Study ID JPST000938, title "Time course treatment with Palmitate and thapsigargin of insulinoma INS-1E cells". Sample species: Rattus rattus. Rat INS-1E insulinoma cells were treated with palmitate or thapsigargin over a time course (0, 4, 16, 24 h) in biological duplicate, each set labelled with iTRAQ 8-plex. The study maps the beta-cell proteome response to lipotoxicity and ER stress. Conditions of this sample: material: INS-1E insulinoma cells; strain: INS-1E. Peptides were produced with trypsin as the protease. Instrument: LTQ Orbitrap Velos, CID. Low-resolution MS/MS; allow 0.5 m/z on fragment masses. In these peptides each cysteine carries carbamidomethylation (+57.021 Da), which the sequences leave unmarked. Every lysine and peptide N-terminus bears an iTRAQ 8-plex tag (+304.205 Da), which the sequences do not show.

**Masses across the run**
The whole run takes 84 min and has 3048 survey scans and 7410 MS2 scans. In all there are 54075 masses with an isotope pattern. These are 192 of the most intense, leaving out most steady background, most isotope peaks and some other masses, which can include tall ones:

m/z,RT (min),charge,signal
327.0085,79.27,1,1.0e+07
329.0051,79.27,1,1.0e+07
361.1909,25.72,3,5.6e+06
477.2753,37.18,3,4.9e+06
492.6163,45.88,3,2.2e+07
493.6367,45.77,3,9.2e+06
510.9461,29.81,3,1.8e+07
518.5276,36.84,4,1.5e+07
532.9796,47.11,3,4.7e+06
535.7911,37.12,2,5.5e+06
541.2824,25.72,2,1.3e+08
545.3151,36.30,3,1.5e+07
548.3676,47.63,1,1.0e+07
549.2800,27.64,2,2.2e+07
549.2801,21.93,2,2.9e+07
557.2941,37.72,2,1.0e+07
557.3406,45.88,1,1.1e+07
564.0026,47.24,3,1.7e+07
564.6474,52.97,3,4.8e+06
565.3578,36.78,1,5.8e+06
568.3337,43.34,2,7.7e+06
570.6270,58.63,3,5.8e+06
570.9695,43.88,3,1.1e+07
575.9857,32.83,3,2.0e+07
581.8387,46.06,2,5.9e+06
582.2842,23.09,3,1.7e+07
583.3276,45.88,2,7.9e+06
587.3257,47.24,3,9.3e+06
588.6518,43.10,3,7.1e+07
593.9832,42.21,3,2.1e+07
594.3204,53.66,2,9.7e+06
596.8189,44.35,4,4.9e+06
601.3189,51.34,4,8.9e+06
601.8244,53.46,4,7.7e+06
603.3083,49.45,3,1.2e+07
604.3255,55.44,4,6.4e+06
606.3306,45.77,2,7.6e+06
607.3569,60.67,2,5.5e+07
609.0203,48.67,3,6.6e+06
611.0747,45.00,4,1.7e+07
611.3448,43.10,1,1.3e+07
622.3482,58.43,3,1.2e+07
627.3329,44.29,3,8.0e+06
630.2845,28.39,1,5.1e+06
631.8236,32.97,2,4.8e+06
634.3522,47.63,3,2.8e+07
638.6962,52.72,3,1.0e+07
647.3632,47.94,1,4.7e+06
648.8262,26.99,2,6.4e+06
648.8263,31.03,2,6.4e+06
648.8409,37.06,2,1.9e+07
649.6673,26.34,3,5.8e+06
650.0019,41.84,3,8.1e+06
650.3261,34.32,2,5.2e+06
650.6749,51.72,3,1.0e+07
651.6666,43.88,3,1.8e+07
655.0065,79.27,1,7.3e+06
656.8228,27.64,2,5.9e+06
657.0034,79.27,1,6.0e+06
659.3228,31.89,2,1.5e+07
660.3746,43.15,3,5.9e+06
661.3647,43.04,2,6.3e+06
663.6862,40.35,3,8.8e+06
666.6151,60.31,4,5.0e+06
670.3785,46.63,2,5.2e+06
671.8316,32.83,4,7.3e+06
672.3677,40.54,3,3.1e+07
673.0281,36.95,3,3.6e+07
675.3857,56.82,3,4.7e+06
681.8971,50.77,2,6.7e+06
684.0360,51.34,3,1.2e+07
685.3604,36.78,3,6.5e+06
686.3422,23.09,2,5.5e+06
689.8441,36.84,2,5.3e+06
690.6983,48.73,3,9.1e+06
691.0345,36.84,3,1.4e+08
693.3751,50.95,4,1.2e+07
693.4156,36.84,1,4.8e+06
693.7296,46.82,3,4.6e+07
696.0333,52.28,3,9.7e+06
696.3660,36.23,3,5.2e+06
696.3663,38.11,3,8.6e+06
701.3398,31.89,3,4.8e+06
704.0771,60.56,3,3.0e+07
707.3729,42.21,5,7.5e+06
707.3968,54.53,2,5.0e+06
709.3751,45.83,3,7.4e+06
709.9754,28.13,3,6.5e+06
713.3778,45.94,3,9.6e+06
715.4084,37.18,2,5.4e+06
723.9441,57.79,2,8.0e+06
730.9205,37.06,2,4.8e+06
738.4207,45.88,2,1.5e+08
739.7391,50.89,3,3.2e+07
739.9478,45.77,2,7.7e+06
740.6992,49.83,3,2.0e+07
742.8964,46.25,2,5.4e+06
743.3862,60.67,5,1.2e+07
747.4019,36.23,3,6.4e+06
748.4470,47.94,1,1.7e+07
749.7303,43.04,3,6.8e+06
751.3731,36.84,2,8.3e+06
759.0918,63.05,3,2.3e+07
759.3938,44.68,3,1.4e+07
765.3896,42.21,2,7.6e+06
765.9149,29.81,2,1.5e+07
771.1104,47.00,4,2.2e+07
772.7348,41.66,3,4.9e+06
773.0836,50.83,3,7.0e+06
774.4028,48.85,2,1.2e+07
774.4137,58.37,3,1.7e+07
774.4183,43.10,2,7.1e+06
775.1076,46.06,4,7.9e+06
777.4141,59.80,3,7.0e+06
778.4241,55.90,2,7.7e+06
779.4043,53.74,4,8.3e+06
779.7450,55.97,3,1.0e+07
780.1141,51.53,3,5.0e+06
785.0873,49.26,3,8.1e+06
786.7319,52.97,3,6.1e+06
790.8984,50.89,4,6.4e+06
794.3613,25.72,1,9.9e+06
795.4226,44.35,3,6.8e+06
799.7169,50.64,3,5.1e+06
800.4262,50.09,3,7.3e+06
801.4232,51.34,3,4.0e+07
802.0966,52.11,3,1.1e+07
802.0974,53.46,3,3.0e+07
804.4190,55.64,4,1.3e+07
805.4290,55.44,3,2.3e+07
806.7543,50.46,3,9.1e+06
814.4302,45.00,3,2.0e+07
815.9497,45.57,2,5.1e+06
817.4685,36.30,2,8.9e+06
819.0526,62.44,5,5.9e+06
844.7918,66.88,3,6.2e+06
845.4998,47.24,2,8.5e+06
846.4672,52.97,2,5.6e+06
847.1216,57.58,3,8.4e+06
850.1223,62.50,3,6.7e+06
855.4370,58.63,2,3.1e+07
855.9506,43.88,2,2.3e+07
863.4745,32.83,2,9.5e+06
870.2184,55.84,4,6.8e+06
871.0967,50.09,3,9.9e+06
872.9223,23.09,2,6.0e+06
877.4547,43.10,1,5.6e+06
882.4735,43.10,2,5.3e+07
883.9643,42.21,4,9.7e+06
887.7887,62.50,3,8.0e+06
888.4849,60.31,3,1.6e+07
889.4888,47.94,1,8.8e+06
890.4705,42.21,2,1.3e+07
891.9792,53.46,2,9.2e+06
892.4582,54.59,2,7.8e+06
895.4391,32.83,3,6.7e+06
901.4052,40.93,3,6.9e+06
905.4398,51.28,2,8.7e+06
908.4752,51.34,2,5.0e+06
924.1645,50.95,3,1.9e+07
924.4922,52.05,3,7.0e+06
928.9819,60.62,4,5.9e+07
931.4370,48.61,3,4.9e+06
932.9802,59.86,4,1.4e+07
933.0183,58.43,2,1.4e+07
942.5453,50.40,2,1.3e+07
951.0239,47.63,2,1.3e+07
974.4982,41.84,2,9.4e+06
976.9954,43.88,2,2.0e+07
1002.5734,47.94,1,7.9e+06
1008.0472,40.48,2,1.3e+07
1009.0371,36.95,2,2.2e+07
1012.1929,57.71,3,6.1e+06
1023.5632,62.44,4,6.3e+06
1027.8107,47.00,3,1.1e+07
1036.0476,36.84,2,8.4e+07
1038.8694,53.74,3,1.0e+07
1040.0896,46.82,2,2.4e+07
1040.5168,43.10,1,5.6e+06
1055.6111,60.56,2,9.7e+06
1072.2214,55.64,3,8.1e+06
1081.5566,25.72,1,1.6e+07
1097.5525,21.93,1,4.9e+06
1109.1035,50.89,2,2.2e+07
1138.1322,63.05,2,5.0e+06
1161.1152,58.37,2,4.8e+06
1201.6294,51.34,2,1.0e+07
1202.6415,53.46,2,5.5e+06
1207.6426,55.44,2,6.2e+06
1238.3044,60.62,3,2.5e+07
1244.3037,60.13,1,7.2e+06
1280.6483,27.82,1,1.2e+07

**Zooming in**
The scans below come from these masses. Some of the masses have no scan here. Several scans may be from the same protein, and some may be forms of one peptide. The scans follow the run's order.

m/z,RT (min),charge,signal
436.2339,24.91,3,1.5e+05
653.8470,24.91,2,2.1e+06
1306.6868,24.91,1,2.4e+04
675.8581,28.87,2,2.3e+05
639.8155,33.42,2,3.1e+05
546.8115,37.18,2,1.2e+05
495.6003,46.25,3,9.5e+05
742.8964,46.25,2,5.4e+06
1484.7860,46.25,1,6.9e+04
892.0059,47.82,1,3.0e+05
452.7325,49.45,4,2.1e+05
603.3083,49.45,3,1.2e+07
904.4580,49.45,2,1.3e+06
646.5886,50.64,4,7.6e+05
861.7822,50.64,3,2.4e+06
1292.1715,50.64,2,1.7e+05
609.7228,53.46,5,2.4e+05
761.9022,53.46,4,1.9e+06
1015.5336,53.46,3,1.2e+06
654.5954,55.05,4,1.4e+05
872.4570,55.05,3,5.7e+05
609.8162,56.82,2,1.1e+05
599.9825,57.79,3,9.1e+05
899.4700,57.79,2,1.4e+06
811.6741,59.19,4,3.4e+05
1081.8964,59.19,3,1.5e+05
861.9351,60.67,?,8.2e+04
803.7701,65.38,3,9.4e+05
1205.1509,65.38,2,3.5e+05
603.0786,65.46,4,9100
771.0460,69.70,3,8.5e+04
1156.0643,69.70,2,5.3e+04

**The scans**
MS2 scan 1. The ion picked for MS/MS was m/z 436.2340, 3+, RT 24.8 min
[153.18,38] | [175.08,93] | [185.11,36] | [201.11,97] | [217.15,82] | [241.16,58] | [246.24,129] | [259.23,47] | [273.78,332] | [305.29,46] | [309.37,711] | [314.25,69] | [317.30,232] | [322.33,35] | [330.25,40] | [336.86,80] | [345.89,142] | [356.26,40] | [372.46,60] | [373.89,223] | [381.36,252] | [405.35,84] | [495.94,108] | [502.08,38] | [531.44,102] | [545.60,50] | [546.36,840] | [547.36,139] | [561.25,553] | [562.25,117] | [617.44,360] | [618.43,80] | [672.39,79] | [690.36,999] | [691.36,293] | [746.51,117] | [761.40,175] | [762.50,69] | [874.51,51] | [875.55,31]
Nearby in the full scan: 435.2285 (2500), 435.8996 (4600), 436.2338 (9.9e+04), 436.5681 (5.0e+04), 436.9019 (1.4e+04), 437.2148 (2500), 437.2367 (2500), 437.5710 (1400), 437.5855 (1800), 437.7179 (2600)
Suggested sequence: QLAEEDAAR
P(correct): 0.99
Source protein: a variant or close relative of Plectin (Plec, P30427, Rattus norvegicus)
Fragment assignments: 175.08 is y1; 246.24 is y2; 273.78 is b2^2; 309.37 is b3^2; 317.30 is y3; 336.86 is y6-H2O^2; 345.89 is y6^2; 373.89 is b4^2; 381.36 is y7^2; 405.35 is a1; 495.94 is b6^2; 531.44 is b7^2; 546.36 is b2; 547.36 is b2 13C; 561.25 is y5; 562.25 is y5 13C; 617.44 is b3; 618.43 is b3 13C; 672.39 is y6-H2O; 690.36 is y6; 691.36 is y6 13C; 746.51 is b4; 761.40 is y7; 762.50 is y7 13C; 874.51 is y8; 875.55 is b5

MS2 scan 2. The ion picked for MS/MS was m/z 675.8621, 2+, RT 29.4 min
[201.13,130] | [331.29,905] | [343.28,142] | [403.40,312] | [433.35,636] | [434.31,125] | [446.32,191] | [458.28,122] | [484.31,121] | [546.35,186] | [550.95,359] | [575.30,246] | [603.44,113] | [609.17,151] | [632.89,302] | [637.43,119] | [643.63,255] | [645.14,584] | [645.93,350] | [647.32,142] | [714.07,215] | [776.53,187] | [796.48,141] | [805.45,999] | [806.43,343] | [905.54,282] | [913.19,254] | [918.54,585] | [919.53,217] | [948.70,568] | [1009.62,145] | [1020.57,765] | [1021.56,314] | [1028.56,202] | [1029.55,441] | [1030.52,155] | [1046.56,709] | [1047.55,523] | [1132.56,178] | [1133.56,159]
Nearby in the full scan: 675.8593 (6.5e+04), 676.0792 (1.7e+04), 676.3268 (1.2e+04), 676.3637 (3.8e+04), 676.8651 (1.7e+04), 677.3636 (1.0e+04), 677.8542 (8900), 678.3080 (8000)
Suggested sequence: QLTEEDGVR
P(correct): 0.99
Source protein: Acetyl-CoA carboxylase 1 (Acaca, P11497, Rattus norvegicus)
Fragment assignments: 331.29 is y3; 403.40 is y7^2; 433.35 is b1; 434.31 is b1 13C; 446.32 is y4; 546.35 is b2; 575.30 is y5; 776.53 is b4; 805.45 is y7; 806.43 is y7 13C; 905.54 is b5; 918.54 is y8; 919.53 is y8 13C; 1020.57 is b6; 1021.56 is b6 13C

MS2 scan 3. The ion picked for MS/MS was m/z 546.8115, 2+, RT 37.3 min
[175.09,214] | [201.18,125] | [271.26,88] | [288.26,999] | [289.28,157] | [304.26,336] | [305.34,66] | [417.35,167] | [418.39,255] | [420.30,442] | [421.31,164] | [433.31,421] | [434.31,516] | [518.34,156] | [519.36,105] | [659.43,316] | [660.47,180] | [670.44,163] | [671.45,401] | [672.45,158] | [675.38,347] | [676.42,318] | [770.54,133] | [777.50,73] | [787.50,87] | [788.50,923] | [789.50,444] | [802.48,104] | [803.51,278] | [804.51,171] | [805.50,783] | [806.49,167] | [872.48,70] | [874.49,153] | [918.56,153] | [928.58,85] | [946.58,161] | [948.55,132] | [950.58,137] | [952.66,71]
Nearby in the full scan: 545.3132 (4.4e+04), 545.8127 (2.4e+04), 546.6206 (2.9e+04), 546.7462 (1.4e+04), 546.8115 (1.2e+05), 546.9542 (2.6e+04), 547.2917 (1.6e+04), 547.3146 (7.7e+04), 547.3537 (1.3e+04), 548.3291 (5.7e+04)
Suggested sequence: no reliable match

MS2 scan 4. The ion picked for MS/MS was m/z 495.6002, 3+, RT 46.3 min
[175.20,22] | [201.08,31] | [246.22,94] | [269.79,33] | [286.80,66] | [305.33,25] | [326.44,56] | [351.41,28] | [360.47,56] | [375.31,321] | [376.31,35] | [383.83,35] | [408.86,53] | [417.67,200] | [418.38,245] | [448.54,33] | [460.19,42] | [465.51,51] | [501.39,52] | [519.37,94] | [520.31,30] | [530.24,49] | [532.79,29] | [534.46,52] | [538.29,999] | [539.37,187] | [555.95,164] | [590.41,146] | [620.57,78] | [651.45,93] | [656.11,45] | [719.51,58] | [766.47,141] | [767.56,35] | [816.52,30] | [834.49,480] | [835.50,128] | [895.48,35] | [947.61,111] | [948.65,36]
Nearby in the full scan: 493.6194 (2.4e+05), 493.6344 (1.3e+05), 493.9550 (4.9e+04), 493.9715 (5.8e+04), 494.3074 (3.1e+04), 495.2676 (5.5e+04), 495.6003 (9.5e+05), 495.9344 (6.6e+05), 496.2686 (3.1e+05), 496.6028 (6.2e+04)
Suggested sequence: LTAEDLYEAR
P(correct): 0.99
Source protein: Plectin (Plec, P30427, Rattus norvegicus)
Fragment assignments: 175.20 is y1; 246.22 is y2; 269.79 is y4^2; 326.44 is y5^2; 375.31 is y3; 376.31 is y3 13C; 383.83 is y6^2; 408.86 is b5-H2O^2; 417.67 is b5^2; 418.38 is b1; 448.54 is y7^2; 465.51 is b6-H2O^2; 501.39 is b2-H2O; 519.37 is b2; 534.46 is y9^2; 538.29 is y4; 539.37 is y4 13C; 555.95 is b7^2; 590.41 is b3; 620.57 is b8^2; 651.45 is y5; 656.11 is b9^2; 719.51 is b4; 766.47 is y6; 767.56 is y6 13C; 816.52 is b5-H2O; 834.49 is b5; 835.50 is b5 13C; 895.48 is y7; 947.61 is b6; 948.65 is b6 13C

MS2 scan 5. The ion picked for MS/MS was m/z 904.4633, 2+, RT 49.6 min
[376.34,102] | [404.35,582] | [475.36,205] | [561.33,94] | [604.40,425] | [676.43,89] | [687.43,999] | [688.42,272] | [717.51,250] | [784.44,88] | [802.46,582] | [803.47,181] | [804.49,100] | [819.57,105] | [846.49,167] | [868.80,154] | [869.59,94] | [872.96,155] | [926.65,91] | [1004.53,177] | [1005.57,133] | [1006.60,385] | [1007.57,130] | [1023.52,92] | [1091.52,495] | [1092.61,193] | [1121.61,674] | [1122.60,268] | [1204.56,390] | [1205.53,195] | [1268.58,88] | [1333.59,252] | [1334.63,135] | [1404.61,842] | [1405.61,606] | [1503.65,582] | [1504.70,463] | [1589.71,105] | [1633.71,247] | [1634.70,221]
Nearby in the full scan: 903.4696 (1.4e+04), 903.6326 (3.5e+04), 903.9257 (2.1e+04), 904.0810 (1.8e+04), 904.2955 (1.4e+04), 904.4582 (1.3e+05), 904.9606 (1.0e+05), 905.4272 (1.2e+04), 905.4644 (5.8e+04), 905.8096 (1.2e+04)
Suggested sequence: VAELSSDDFHLDR
P(correct): 0.90
Source protein: Golgi apparatus protein 1 (Glg1, Q62638, Rattus norvegicus)
Fragment assignments: 376.34 is a1; 404.35 is b1; 475.36 is b2; 604.40 is b3; 687.43 is y5; 688.42 is y5 13C; 717.51 is b4; 784.44 is y6-H2O; 802.46 is y6; 803.47 is y6 13C; 804.49 is b5; 1004.53 is y8; 1005.57 is y8 13C; 1006.60 is b7; 1007.57 is b7 13C; 1091.52 is y9; 1092.61 is y9 13C; 1121.61 is b8; 1122.60 is b8 13C; 1204.56 is y10; 1205.53 is y10 13C; 1268.58 is b9; 1333.59 is y11; 1334.63 is y11 13C; 1404.61 is y12; 1405.61 is y12 13C; 1633.71 is b12; 1634.70 is b12 13C

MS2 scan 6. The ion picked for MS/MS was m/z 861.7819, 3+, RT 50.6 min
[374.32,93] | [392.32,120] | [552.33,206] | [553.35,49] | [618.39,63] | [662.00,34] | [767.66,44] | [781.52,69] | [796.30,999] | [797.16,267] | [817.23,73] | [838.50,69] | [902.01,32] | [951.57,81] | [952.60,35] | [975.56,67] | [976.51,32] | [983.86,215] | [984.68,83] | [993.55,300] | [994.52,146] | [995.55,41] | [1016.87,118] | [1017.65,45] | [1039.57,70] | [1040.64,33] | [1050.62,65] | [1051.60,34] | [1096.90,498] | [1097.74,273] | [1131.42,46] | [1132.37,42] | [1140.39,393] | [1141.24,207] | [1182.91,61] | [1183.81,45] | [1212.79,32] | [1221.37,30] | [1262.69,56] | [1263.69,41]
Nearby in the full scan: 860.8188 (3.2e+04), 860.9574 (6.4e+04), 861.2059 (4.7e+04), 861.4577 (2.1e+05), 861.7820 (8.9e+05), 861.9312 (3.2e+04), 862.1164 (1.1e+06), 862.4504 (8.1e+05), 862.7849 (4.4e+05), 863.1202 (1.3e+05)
Suggested sequence: SPEYPDGRDVIVIGNDITYR
P(correct): 0.99
Source protein: Acetyl-CoA carboxylase 1 (Acaca, P11497, Rattus norvegicus)
Fragment assignments: 392.32 is b1; 552.33 is y4; 553.35 is y4 13C; 618.39 is b3; 796.30 is y14^2; 817.23 is b12^2; 838.50 is y7; 951.57 is y8; 952.60 is y8 13C; 975.56 is b6-H2O; 976.51 is b6-H2O 13C; 983.86 is y17^2; 993.55 is b6; 994.52 is b6 13C; 1016.87 is b16^2; 1096.90 is y19^2; 1262.69 is y11; 1263.69 is y11 13C

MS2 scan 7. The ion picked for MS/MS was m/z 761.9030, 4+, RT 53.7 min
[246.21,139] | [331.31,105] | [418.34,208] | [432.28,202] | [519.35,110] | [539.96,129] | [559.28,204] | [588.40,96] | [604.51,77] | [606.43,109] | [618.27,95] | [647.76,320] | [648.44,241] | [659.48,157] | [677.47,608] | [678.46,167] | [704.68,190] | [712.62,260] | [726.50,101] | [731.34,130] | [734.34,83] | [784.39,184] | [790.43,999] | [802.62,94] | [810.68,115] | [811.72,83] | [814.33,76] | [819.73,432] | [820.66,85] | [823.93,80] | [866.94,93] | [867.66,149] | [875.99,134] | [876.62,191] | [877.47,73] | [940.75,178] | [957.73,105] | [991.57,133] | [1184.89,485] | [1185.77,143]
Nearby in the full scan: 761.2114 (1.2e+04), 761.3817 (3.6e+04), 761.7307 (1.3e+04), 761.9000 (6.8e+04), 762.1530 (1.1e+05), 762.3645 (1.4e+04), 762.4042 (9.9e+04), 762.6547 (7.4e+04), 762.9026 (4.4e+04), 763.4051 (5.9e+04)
Suggested sequence: ITSAPDM[Oxidation]EEILTESESKLDGVR
P(correct): 0.99
Source protein: Translin-associated protein X (Tsnax, Q9JHB5, Rattus norvegicus)
Fragment assignments: 331.31 is y3; 418.34 is b1; 519.35 is b2; 539.96 is y7^2; 559.28 is y5; 588.40 is b3-H2O; 604.51 is y8^2; 606.43 is b3; 647.76 is y9^2 or b9^2; 659.48 is b4-H2O; 677.47 is b4; 678.46 is b4 13C; 712.62 is y10^2; 790.43 is y18^3; 802.62 is b12-H2O^2; 819.73 is y12^2; 866.94 is b13-H2O^2 or y13-H2O^2; 875.99 is y13^2 or b13^2; 940.75 is y14^2; 991.57 is y6; 1184.89 is y18^2

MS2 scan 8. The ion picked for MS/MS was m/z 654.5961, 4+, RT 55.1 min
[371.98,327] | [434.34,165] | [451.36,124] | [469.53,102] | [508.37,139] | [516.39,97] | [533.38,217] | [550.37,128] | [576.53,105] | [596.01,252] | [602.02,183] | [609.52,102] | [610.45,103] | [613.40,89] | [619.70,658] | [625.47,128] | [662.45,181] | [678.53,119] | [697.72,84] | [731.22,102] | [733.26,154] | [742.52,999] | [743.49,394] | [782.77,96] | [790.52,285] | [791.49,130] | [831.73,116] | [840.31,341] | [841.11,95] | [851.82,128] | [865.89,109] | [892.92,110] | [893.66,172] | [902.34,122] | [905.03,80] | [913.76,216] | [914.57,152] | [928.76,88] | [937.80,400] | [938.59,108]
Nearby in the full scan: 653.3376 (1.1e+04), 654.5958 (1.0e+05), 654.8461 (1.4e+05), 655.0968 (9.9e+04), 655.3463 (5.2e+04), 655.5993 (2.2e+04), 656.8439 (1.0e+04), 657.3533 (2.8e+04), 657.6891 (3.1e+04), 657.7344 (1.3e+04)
Suggested sequence: EVEQFDVATHLQTAPELLDR
P(correct): 0.99
Source protein: U3 small nucleolar RNA-associated protein 11 (Utp11, A6IS47, Rattus norvegicus)
Fragment assignments: 371.98 is y6^2; 434.34 is b1; 516.39 is y4; 533.38 is b2; 662.45 is b3; 697.72 is y12^2; 731.22 is b10^2; 733.26 is y13^2; 742.52 is y6; 743.49 is y6 13C; 782.77 is y14^2; 790.52 is b4; 791.49 is b4 13C; 840.31 is y15^2; 851.82 is b12^2; 902.34 is b13^2; 913.76 is y16^2; 914.57 is y8; 937.80 is b14^2

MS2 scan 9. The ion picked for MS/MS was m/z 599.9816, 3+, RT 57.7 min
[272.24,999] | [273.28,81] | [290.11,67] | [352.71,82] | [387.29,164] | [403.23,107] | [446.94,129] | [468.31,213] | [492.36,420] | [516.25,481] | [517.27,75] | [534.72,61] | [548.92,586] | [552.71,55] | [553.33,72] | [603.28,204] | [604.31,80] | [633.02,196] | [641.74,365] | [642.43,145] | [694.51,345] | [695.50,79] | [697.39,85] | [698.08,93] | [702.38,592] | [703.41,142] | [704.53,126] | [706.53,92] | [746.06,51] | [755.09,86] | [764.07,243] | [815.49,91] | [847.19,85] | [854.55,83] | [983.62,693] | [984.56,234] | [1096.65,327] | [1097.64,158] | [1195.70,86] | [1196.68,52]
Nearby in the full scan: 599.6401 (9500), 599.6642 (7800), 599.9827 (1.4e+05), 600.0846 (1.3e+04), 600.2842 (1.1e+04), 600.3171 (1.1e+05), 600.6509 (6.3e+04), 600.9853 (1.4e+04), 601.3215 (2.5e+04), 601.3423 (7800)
Suggested sequence: YLLCELVSEDPR
P(correct): 0.99
Source protein: Ribonuclease P/MRP protein subunit POP5 (Pop5, A6J1W1, Rattus norvegicus)
Fragment assignments: 272.24 is y2; 387.29 is y3; 468.31 is b1; 492.36 is b5^2; 516.25 is y4; 517.27 is y4 13C; 548.92 is b6^2; 552.71 is y9^2; 603.28 is y5; 604.31 is y5 13C; 633.02 is b8-H2O^2; 641.74 is b8^2; 694.51 is b3; 695.50 is b3 13C; 697.39 is b9-H2O^2; 702.38 is y6; 703.41 is y6 13C; 706.53 is b9^2; 755.09 is b10-H2O^2; 764.07 is b10^2; 815.49 is y7; 854.55 is b4; 983.62 is b5; 984.56 is b5 13C; 1096.65 is b6; 1097.64 is b6 13C; 1195.70 is b7; 1196.68 is b7 13C

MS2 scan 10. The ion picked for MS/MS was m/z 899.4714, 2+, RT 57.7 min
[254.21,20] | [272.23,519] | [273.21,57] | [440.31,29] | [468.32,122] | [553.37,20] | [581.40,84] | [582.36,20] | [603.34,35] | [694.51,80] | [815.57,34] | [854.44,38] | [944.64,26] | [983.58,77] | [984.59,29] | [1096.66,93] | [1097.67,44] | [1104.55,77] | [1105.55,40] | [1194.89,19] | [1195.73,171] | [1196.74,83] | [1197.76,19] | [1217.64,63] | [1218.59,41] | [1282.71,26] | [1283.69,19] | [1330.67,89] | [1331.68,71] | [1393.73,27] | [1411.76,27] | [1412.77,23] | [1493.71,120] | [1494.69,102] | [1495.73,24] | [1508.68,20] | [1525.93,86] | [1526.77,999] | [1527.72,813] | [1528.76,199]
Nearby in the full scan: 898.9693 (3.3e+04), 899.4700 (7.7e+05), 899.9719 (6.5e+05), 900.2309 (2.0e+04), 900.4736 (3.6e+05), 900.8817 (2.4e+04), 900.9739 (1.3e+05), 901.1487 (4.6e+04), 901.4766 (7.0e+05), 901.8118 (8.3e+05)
Same neutral mass as scan 9, in a different charge state and at about the same time. Shared peaks include scan 9's b3, b4, b5, b6, b7, y2, y5 and y7.
Suggested sequence: YLLCELVSEDPR
P(correct): 0.99
Source protein: Ribonuclease P/MRP protein subunit POP5 (Pop5, A6J1W1, Rattus norvegicus)
Fragment assignments: 254.21 is y2-H2O; 272.23 is y2; 440.31 is a1; 468.32 is b1; 553.37 is a2; 581.40 is b2; 582.36 is b2 13C; 603.34 is y5; 694.51 is b3; 815.57 is y7; 854.44 is b4; 944.64 is y8; 983.58 is b5; 984.59 is b5 13C; 1096.66 is b6; 1097.67 is b6 13C; 1104.55 is y9; 1105.55 is y9 13C; 1195.73 is b7; 1196.74 is b7 13C; 1217.64 is y10; 1218.59 is y10 13C; 1282.71 is b8; 1283.69 is b8 13C; 1330.67 is y11; 1331.68 is y11 13C; 1393.73 is b9-H2O; 1411.76 is b9; 1412.77 is b9 13C; 1526.77 is b10; 1527.72 is b10 13C

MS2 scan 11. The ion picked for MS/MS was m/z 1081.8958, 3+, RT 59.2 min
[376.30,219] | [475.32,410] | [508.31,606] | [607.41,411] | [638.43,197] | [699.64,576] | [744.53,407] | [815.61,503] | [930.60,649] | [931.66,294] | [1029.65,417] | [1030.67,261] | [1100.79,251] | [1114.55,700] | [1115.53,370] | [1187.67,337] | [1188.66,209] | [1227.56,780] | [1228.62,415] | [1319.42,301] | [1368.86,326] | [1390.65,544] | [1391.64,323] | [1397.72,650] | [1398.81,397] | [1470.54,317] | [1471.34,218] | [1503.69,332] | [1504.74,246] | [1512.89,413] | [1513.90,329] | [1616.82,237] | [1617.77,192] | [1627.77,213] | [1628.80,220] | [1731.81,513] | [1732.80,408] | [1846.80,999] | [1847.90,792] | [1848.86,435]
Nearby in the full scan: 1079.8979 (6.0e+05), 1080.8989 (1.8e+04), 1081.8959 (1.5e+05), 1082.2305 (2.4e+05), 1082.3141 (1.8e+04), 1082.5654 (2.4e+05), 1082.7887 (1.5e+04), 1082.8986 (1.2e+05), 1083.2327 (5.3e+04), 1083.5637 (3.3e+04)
Suggested sequence: AVYCNSDIYLLDDPLSAVDAHVGK
P(correct): 0.99
Source protein: Multidrug resistance-associated protein 1 (Abcc1, Q8CG09, Rattus norvegicus)
Fragment assignments: 376.30 is b1; 475.32 is b2; 508.31 is y2; 607.41 is y3; 638.43 is b3; 699.64 is y11^2; 744.53 is y4; 815.61 is y5; 930.60 is y6; 931.66 is y6 13C; 1029.65 is y7; 1030.67 is y7 13C; 1100.79 is y8; 1114.55 is b7; 1115.53 is b7 13C; 1187.67 is y9; 1188.66 is y9 13C; 1227.56 is b8; 1228.62 is b8 13C; 1319.42 is b21^2; 1368.86 is b22^2; 1390.65 is b9; 1391.64 is b9 13C; 1397.72 is y11; 1398.81 is y11 13C; 1503.69 is b10; 1504.74 is b10 13C; 1512.89 is y12; 1513.90 is y12 13C; 1616.82 is b11; 1617.77 is b11 13C; 1627.77 is y13; 1628.80 is y13 13C; 1731.81 is b12; 1732.80 is b12 13C; 1846.80 is b13; 1847.90 is b13 13C

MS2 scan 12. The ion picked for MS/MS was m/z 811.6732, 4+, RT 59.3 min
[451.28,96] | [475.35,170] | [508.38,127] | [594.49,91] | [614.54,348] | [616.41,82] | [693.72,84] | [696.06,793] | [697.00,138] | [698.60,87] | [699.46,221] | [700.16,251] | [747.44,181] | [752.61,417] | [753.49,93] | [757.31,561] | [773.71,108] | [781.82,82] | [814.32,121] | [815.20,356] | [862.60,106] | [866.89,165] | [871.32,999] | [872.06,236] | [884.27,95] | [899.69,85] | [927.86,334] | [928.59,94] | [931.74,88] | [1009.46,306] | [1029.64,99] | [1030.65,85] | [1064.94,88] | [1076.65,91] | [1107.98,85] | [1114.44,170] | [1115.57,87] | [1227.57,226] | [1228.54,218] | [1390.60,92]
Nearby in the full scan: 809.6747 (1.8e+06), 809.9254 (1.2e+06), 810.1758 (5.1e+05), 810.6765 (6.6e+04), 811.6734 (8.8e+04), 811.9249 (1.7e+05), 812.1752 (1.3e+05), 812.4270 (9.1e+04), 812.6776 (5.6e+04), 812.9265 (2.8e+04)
Same neutral mass as scan 11, in a different charge state and at about the same time. Recurring here: scan 11's b2, b7, b8, b9, y2, y7 and y11^2.
Suggested sequence: AVYCNSDIYLLDDPLSAVDAHVGK
P(correct): 0.99
Source protein: Multidrug resistance-associated protein 1 (Abcc1, Q8CG09, Rattus norvegicus)
Fragment assignments: 451.28 is y1; 475.35 is b2; 508.38 is y2; 594.49 is y9^2; 614.54 is b8^2; 696.06 is b9^2; 699.46 is y11^2; 752.61 is b10^2; 757.31 is y12^2; 814.32 is y13^2; 866.89 is b12^2; 871.32 is y14^2; 927.86 is y15^2; 1009.46 is y16^2; 1029.64 is y7; 1107.98 is b17^2; 1114.44 is b7; 1115.57 is b7 13C; 1227.57 is b8; 1228.54 is b8 13C; 1390.60 is b9

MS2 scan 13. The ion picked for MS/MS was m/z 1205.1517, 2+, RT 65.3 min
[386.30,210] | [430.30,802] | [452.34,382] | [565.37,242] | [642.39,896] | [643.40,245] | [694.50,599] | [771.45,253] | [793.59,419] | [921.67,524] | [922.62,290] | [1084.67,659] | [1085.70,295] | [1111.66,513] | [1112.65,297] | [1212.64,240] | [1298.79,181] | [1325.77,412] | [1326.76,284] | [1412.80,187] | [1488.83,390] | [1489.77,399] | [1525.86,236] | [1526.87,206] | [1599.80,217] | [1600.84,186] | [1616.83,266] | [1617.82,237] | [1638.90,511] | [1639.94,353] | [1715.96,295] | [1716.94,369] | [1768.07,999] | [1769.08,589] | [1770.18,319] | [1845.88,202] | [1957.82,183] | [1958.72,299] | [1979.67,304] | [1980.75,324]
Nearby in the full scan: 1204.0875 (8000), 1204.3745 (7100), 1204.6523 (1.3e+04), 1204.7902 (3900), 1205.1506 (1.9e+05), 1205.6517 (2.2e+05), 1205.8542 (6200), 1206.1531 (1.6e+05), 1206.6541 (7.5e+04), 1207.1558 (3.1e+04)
Suggested sequence: FLEVQYLTGGLIEPDTPGR
P(correct): 0.99
Source protein: Plectin (Plec, P30427, Rattus norvegicus)
Fragment assignments: 430.30 is y4; 452.34 is b1; 565.37 is b2; 642.39 is y6; 643.40 is y6 13C; 694.50 is b3; 771.45 is y7; 793.59 is b4; 921.67 is b5; 922.62 is b5 13C; 1084.67 is b6; 1085.70 is b6 13C; 1111.66 is y11; 1112.65 is y11 13C; 1212.64 is y12; 1298.79 is b8; 1325.77 is y13; 1326.76 is y13 13C; 1412.80 is b10; 1488.83 is y14; 1489.77 is y14 13C; 1525.86 is b11; 1526.87 is b11 13C; 1599.80 is y15-NH3; 1600.84 is y15-NH3 13C; 1616.83 is y15; 1617.82 is y15 13C; 1638.90 is b12; 1639.94 is b12 13C; 1715.96 is y16; 1716.94 is y16 13C; 1768.07 is b13; 1769.08 is b13 13C

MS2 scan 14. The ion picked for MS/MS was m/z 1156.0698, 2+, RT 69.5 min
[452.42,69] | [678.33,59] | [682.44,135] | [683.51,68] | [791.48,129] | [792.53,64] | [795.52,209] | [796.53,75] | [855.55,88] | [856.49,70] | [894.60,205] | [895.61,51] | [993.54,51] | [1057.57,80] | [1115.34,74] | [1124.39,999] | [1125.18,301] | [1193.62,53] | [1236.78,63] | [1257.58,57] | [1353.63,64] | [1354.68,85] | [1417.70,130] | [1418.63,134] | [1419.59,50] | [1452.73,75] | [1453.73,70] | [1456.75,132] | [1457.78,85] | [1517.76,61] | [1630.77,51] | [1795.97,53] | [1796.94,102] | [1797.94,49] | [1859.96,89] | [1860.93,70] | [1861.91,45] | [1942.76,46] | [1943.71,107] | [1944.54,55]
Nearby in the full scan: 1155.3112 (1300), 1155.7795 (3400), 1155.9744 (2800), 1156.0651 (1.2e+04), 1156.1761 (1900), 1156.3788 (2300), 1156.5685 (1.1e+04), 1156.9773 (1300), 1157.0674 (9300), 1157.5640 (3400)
Suggested sequence: FTELVCSLSDIYQM[Oxidation]ER
P(correct): 0.99
Source protein: Protein-tyrosine kinase 2-beta (Ptk2b, P70600, Rattus norvegicus)
Fragment assignments: 452.42 is b1; 682.44 is b3; 683.51 is b3 13C; 795.52 is b4; 796.53 is b4 13C; 855.55 is y6; 894.60 is b5; 895.61 is b5 13C; 1057.57 is y8; 1236.78 is b8-H2O; 1257.58 is y10; 1417.70 is y11; 1418.63 is y11 13C; 1456.75 is b10; 1457.78 is b10 13C; 1859.96 is y15

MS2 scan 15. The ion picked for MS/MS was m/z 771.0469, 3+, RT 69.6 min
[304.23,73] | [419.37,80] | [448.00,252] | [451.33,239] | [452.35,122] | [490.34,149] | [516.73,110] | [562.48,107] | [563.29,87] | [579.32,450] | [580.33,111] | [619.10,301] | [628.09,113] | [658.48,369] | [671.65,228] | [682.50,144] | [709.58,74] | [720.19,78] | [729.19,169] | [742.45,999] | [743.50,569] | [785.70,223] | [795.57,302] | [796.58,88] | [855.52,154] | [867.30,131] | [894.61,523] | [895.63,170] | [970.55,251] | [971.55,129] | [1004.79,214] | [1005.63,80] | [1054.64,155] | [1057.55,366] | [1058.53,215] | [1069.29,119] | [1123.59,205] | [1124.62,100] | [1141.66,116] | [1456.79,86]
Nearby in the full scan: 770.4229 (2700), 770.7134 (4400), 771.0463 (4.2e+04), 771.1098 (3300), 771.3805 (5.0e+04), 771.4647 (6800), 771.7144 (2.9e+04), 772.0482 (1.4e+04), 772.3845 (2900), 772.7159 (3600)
The same neutral mass as scan 14, at another charge and at about the same time. Recurring here: that scan's b3, b4, b5, b10, y6 and y8.
Suggested sequence: FTELVCSLSDIYQM[Oxidation]ER
P(correct): 0.99
Source protein: Protein-tyrosine kinase 2-beta (Ptk2b, P70600, Rattus norvegicus)
Fragment assignments: 304.23 is y2; 419.37 is y6-H2O^2; 448.00 is b5^2; 451.33 is y3; 579.32 is y4; 580.33 is y4 13C; 619.10 is b8-H2O^2; 628.09 is b8^2; 671.65 is b9^2; 682.50 is b3; 709.58 is y11^2; 720.19 is b10-H2O^2; 729.19 is b10^2; 742.45 is y5; 743.50 is y5 13C; 785.70 is b11^2; 795.57 is b4; 796.58 is b4 13C; 855.52 is y6; 867.30 is b12^2; 894.61 is b5; 895.63 is b5 13C; 970.55 is y7; 971.55 is y7 13C; 1004.79 is b14^2; 1054.64 is b6; 1057.55 is y8; 1058.53 is y8 13C; 1069.29 is b15^2; 1123.59 is b7-H2O; 1124.62 is b7-H2O 13C; 1141.66 is b7; 1456.79 is b10

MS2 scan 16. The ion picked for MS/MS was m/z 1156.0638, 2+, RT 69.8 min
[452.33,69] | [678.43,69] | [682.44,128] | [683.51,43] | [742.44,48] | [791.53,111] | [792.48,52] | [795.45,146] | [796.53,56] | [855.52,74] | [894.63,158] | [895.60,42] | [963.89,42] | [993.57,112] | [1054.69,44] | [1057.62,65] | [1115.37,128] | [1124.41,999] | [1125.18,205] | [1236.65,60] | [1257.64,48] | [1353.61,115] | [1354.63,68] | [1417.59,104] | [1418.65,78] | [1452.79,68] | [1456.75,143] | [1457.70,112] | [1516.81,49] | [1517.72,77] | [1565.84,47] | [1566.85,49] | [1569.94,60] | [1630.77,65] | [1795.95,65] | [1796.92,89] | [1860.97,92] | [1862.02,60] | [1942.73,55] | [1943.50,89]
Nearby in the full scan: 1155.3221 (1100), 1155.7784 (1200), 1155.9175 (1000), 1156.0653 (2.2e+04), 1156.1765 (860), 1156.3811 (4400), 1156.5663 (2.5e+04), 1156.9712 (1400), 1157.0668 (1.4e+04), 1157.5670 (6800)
The same neutral mass as scan 15, in a different charge state and at about the same time. Recurring here: that scan's b3, b4, b5, b6, b10, y5, y6 and y8.
Suggested sequence: FTELVCSLSDIYQM[Oxidation]ER
P(correct): 0.99
Source protein: Protein-tyrosine kinase 2-beta (Ptk2b, P70600, Rattus norvegicus)
Fragment assignments: 452.33 is b1; 682.44 is b3; 683.51 is b3 13C; 742.44 is y5; 795.45 is b4; 796.53 is b4 13C; 855.52 is y6; 894.63 is b5; 895.60 is b5 13C; 1054.69 is b6; 1057.62 is y8; 1236.65 is b8-H2O; 1257.64 is y10; 1417.59 is y11; 1418.65 is y11 13C; 1456.75 is b10; 1457.70 is b10 13C; 1516.81 is y12; 1569.94 is b11; 1860.97 is b13; 1862.02 is b13 13C

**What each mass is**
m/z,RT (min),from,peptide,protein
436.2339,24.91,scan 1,QLAEEDAAR,a variant or close relative of Plec
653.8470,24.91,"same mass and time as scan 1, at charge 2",QLAEEDAAR,a variant or close relative of Plec
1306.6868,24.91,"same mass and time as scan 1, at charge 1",QLAEEDAAR,a variant or close relative of Plec
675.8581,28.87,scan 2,QLTEEDGVR,Acaca
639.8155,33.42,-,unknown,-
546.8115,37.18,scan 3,unknown,-
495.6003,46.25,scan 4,LTAEDLYEAR,Plec
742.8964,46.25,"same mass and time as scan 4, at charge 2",LTAEDLYEAR,Plec
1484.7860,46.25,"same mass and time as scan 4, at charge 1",LTAEDLYEAR,Plec
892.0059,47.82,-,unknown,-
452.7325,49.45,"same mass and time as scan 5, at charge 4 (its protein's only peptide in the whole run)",VAELSSDDFHLDR,Glg1 (rests on one peptide)
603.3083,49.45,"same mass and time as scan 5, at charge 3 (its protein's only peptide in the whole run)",VAELSSDDFHLDR,Glg1 (rests on one peptide)
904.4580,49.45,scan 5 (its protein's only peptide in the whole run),VAELSSDDFHLDR,Glg1 (rests on one peptide)
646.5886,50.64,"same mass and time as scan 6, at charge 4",SPEYPDGRDVIVIGNDITYR,Acaca
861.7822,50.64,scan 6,SPEYPDGRDVIVIGNDITYR,Acaca
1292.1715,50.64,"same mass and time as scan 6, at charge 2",SPEYPDGRDVIVIGNDITYR,Acaca
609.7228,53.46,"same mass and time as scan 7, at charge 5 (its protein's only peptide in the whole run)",ITSAPDM[Oxidation]EEILTESESKLDGVR,Tsnax (rests on one peptide)
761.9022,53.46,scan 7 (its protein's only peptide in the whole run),ITSAPDM[Oxidation]EEILTESESKLDGVR,Tsnax (rests on one peptide)
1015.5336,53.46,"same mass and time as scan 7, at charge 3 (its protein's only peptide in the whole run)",ITSAPDM[Oxidation]EEILTESESKLDGVR,Tsnax (rests on one peptide)
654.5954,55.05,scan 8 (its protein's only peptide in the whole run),EVEQFDVATHLQTAPELLDR,Utp11 (rests on one peptide)
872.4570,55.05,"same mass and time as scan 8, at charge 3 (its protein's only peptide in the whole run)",EVEQFDVATHLQTAPELLDR,Utp11 (rests on one peptide)
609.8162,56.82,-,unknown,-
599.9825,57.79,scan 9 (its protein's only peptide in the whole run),YLLCELVSEDPR,Pop5 (rests on one peptide)
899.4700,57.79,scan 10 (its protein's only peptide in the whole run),YLLCELVSEDPR,Pop5 (rests on one peptide)
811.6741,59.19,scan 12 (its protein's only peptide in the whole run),AVYCNSDIYLLDDPLSAVDAHVGK,Abcc1 (rests on one peptide)
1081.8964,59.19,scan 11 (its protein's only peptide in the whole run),AVYCNSDIYLLDDPLSAVDAHVGK,Abcc1 (rests on one peptide)
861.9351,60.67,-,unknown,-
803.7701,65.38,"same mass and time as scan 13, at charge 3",FLEVQYLTGGLIEPDTPGR,Plec
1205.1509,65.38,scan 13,FLEVQYLTGGLIEPDTPGR,Plec
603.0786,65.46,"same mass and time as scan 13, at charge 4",FLEVQYLTGGLIEPDTPGR,Plec
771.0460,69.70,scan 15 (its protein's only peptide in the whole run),FTELVCSLSDIYQM[Oxidation]ER,Ptk2b (rests on one peptide)
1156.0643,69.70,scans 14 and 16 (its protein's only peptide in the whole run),FTELVCSLSDIYQM[Oxidation]ER,Ptk2b (rests on one peptide)

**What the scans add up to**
- Scans 1, 4 and 13: 3 peptides of Plectin (Plec, P30427, Rattus norvegicus) or of its close relatives.
- Scans 2 and 6: 2 peptides of Acetyl-CoA carboxylase 1 (Acaca, P11497, Rattus norvegicus). These scans cover residues 1667-1686 and 2276-2284 of its 2345 residues.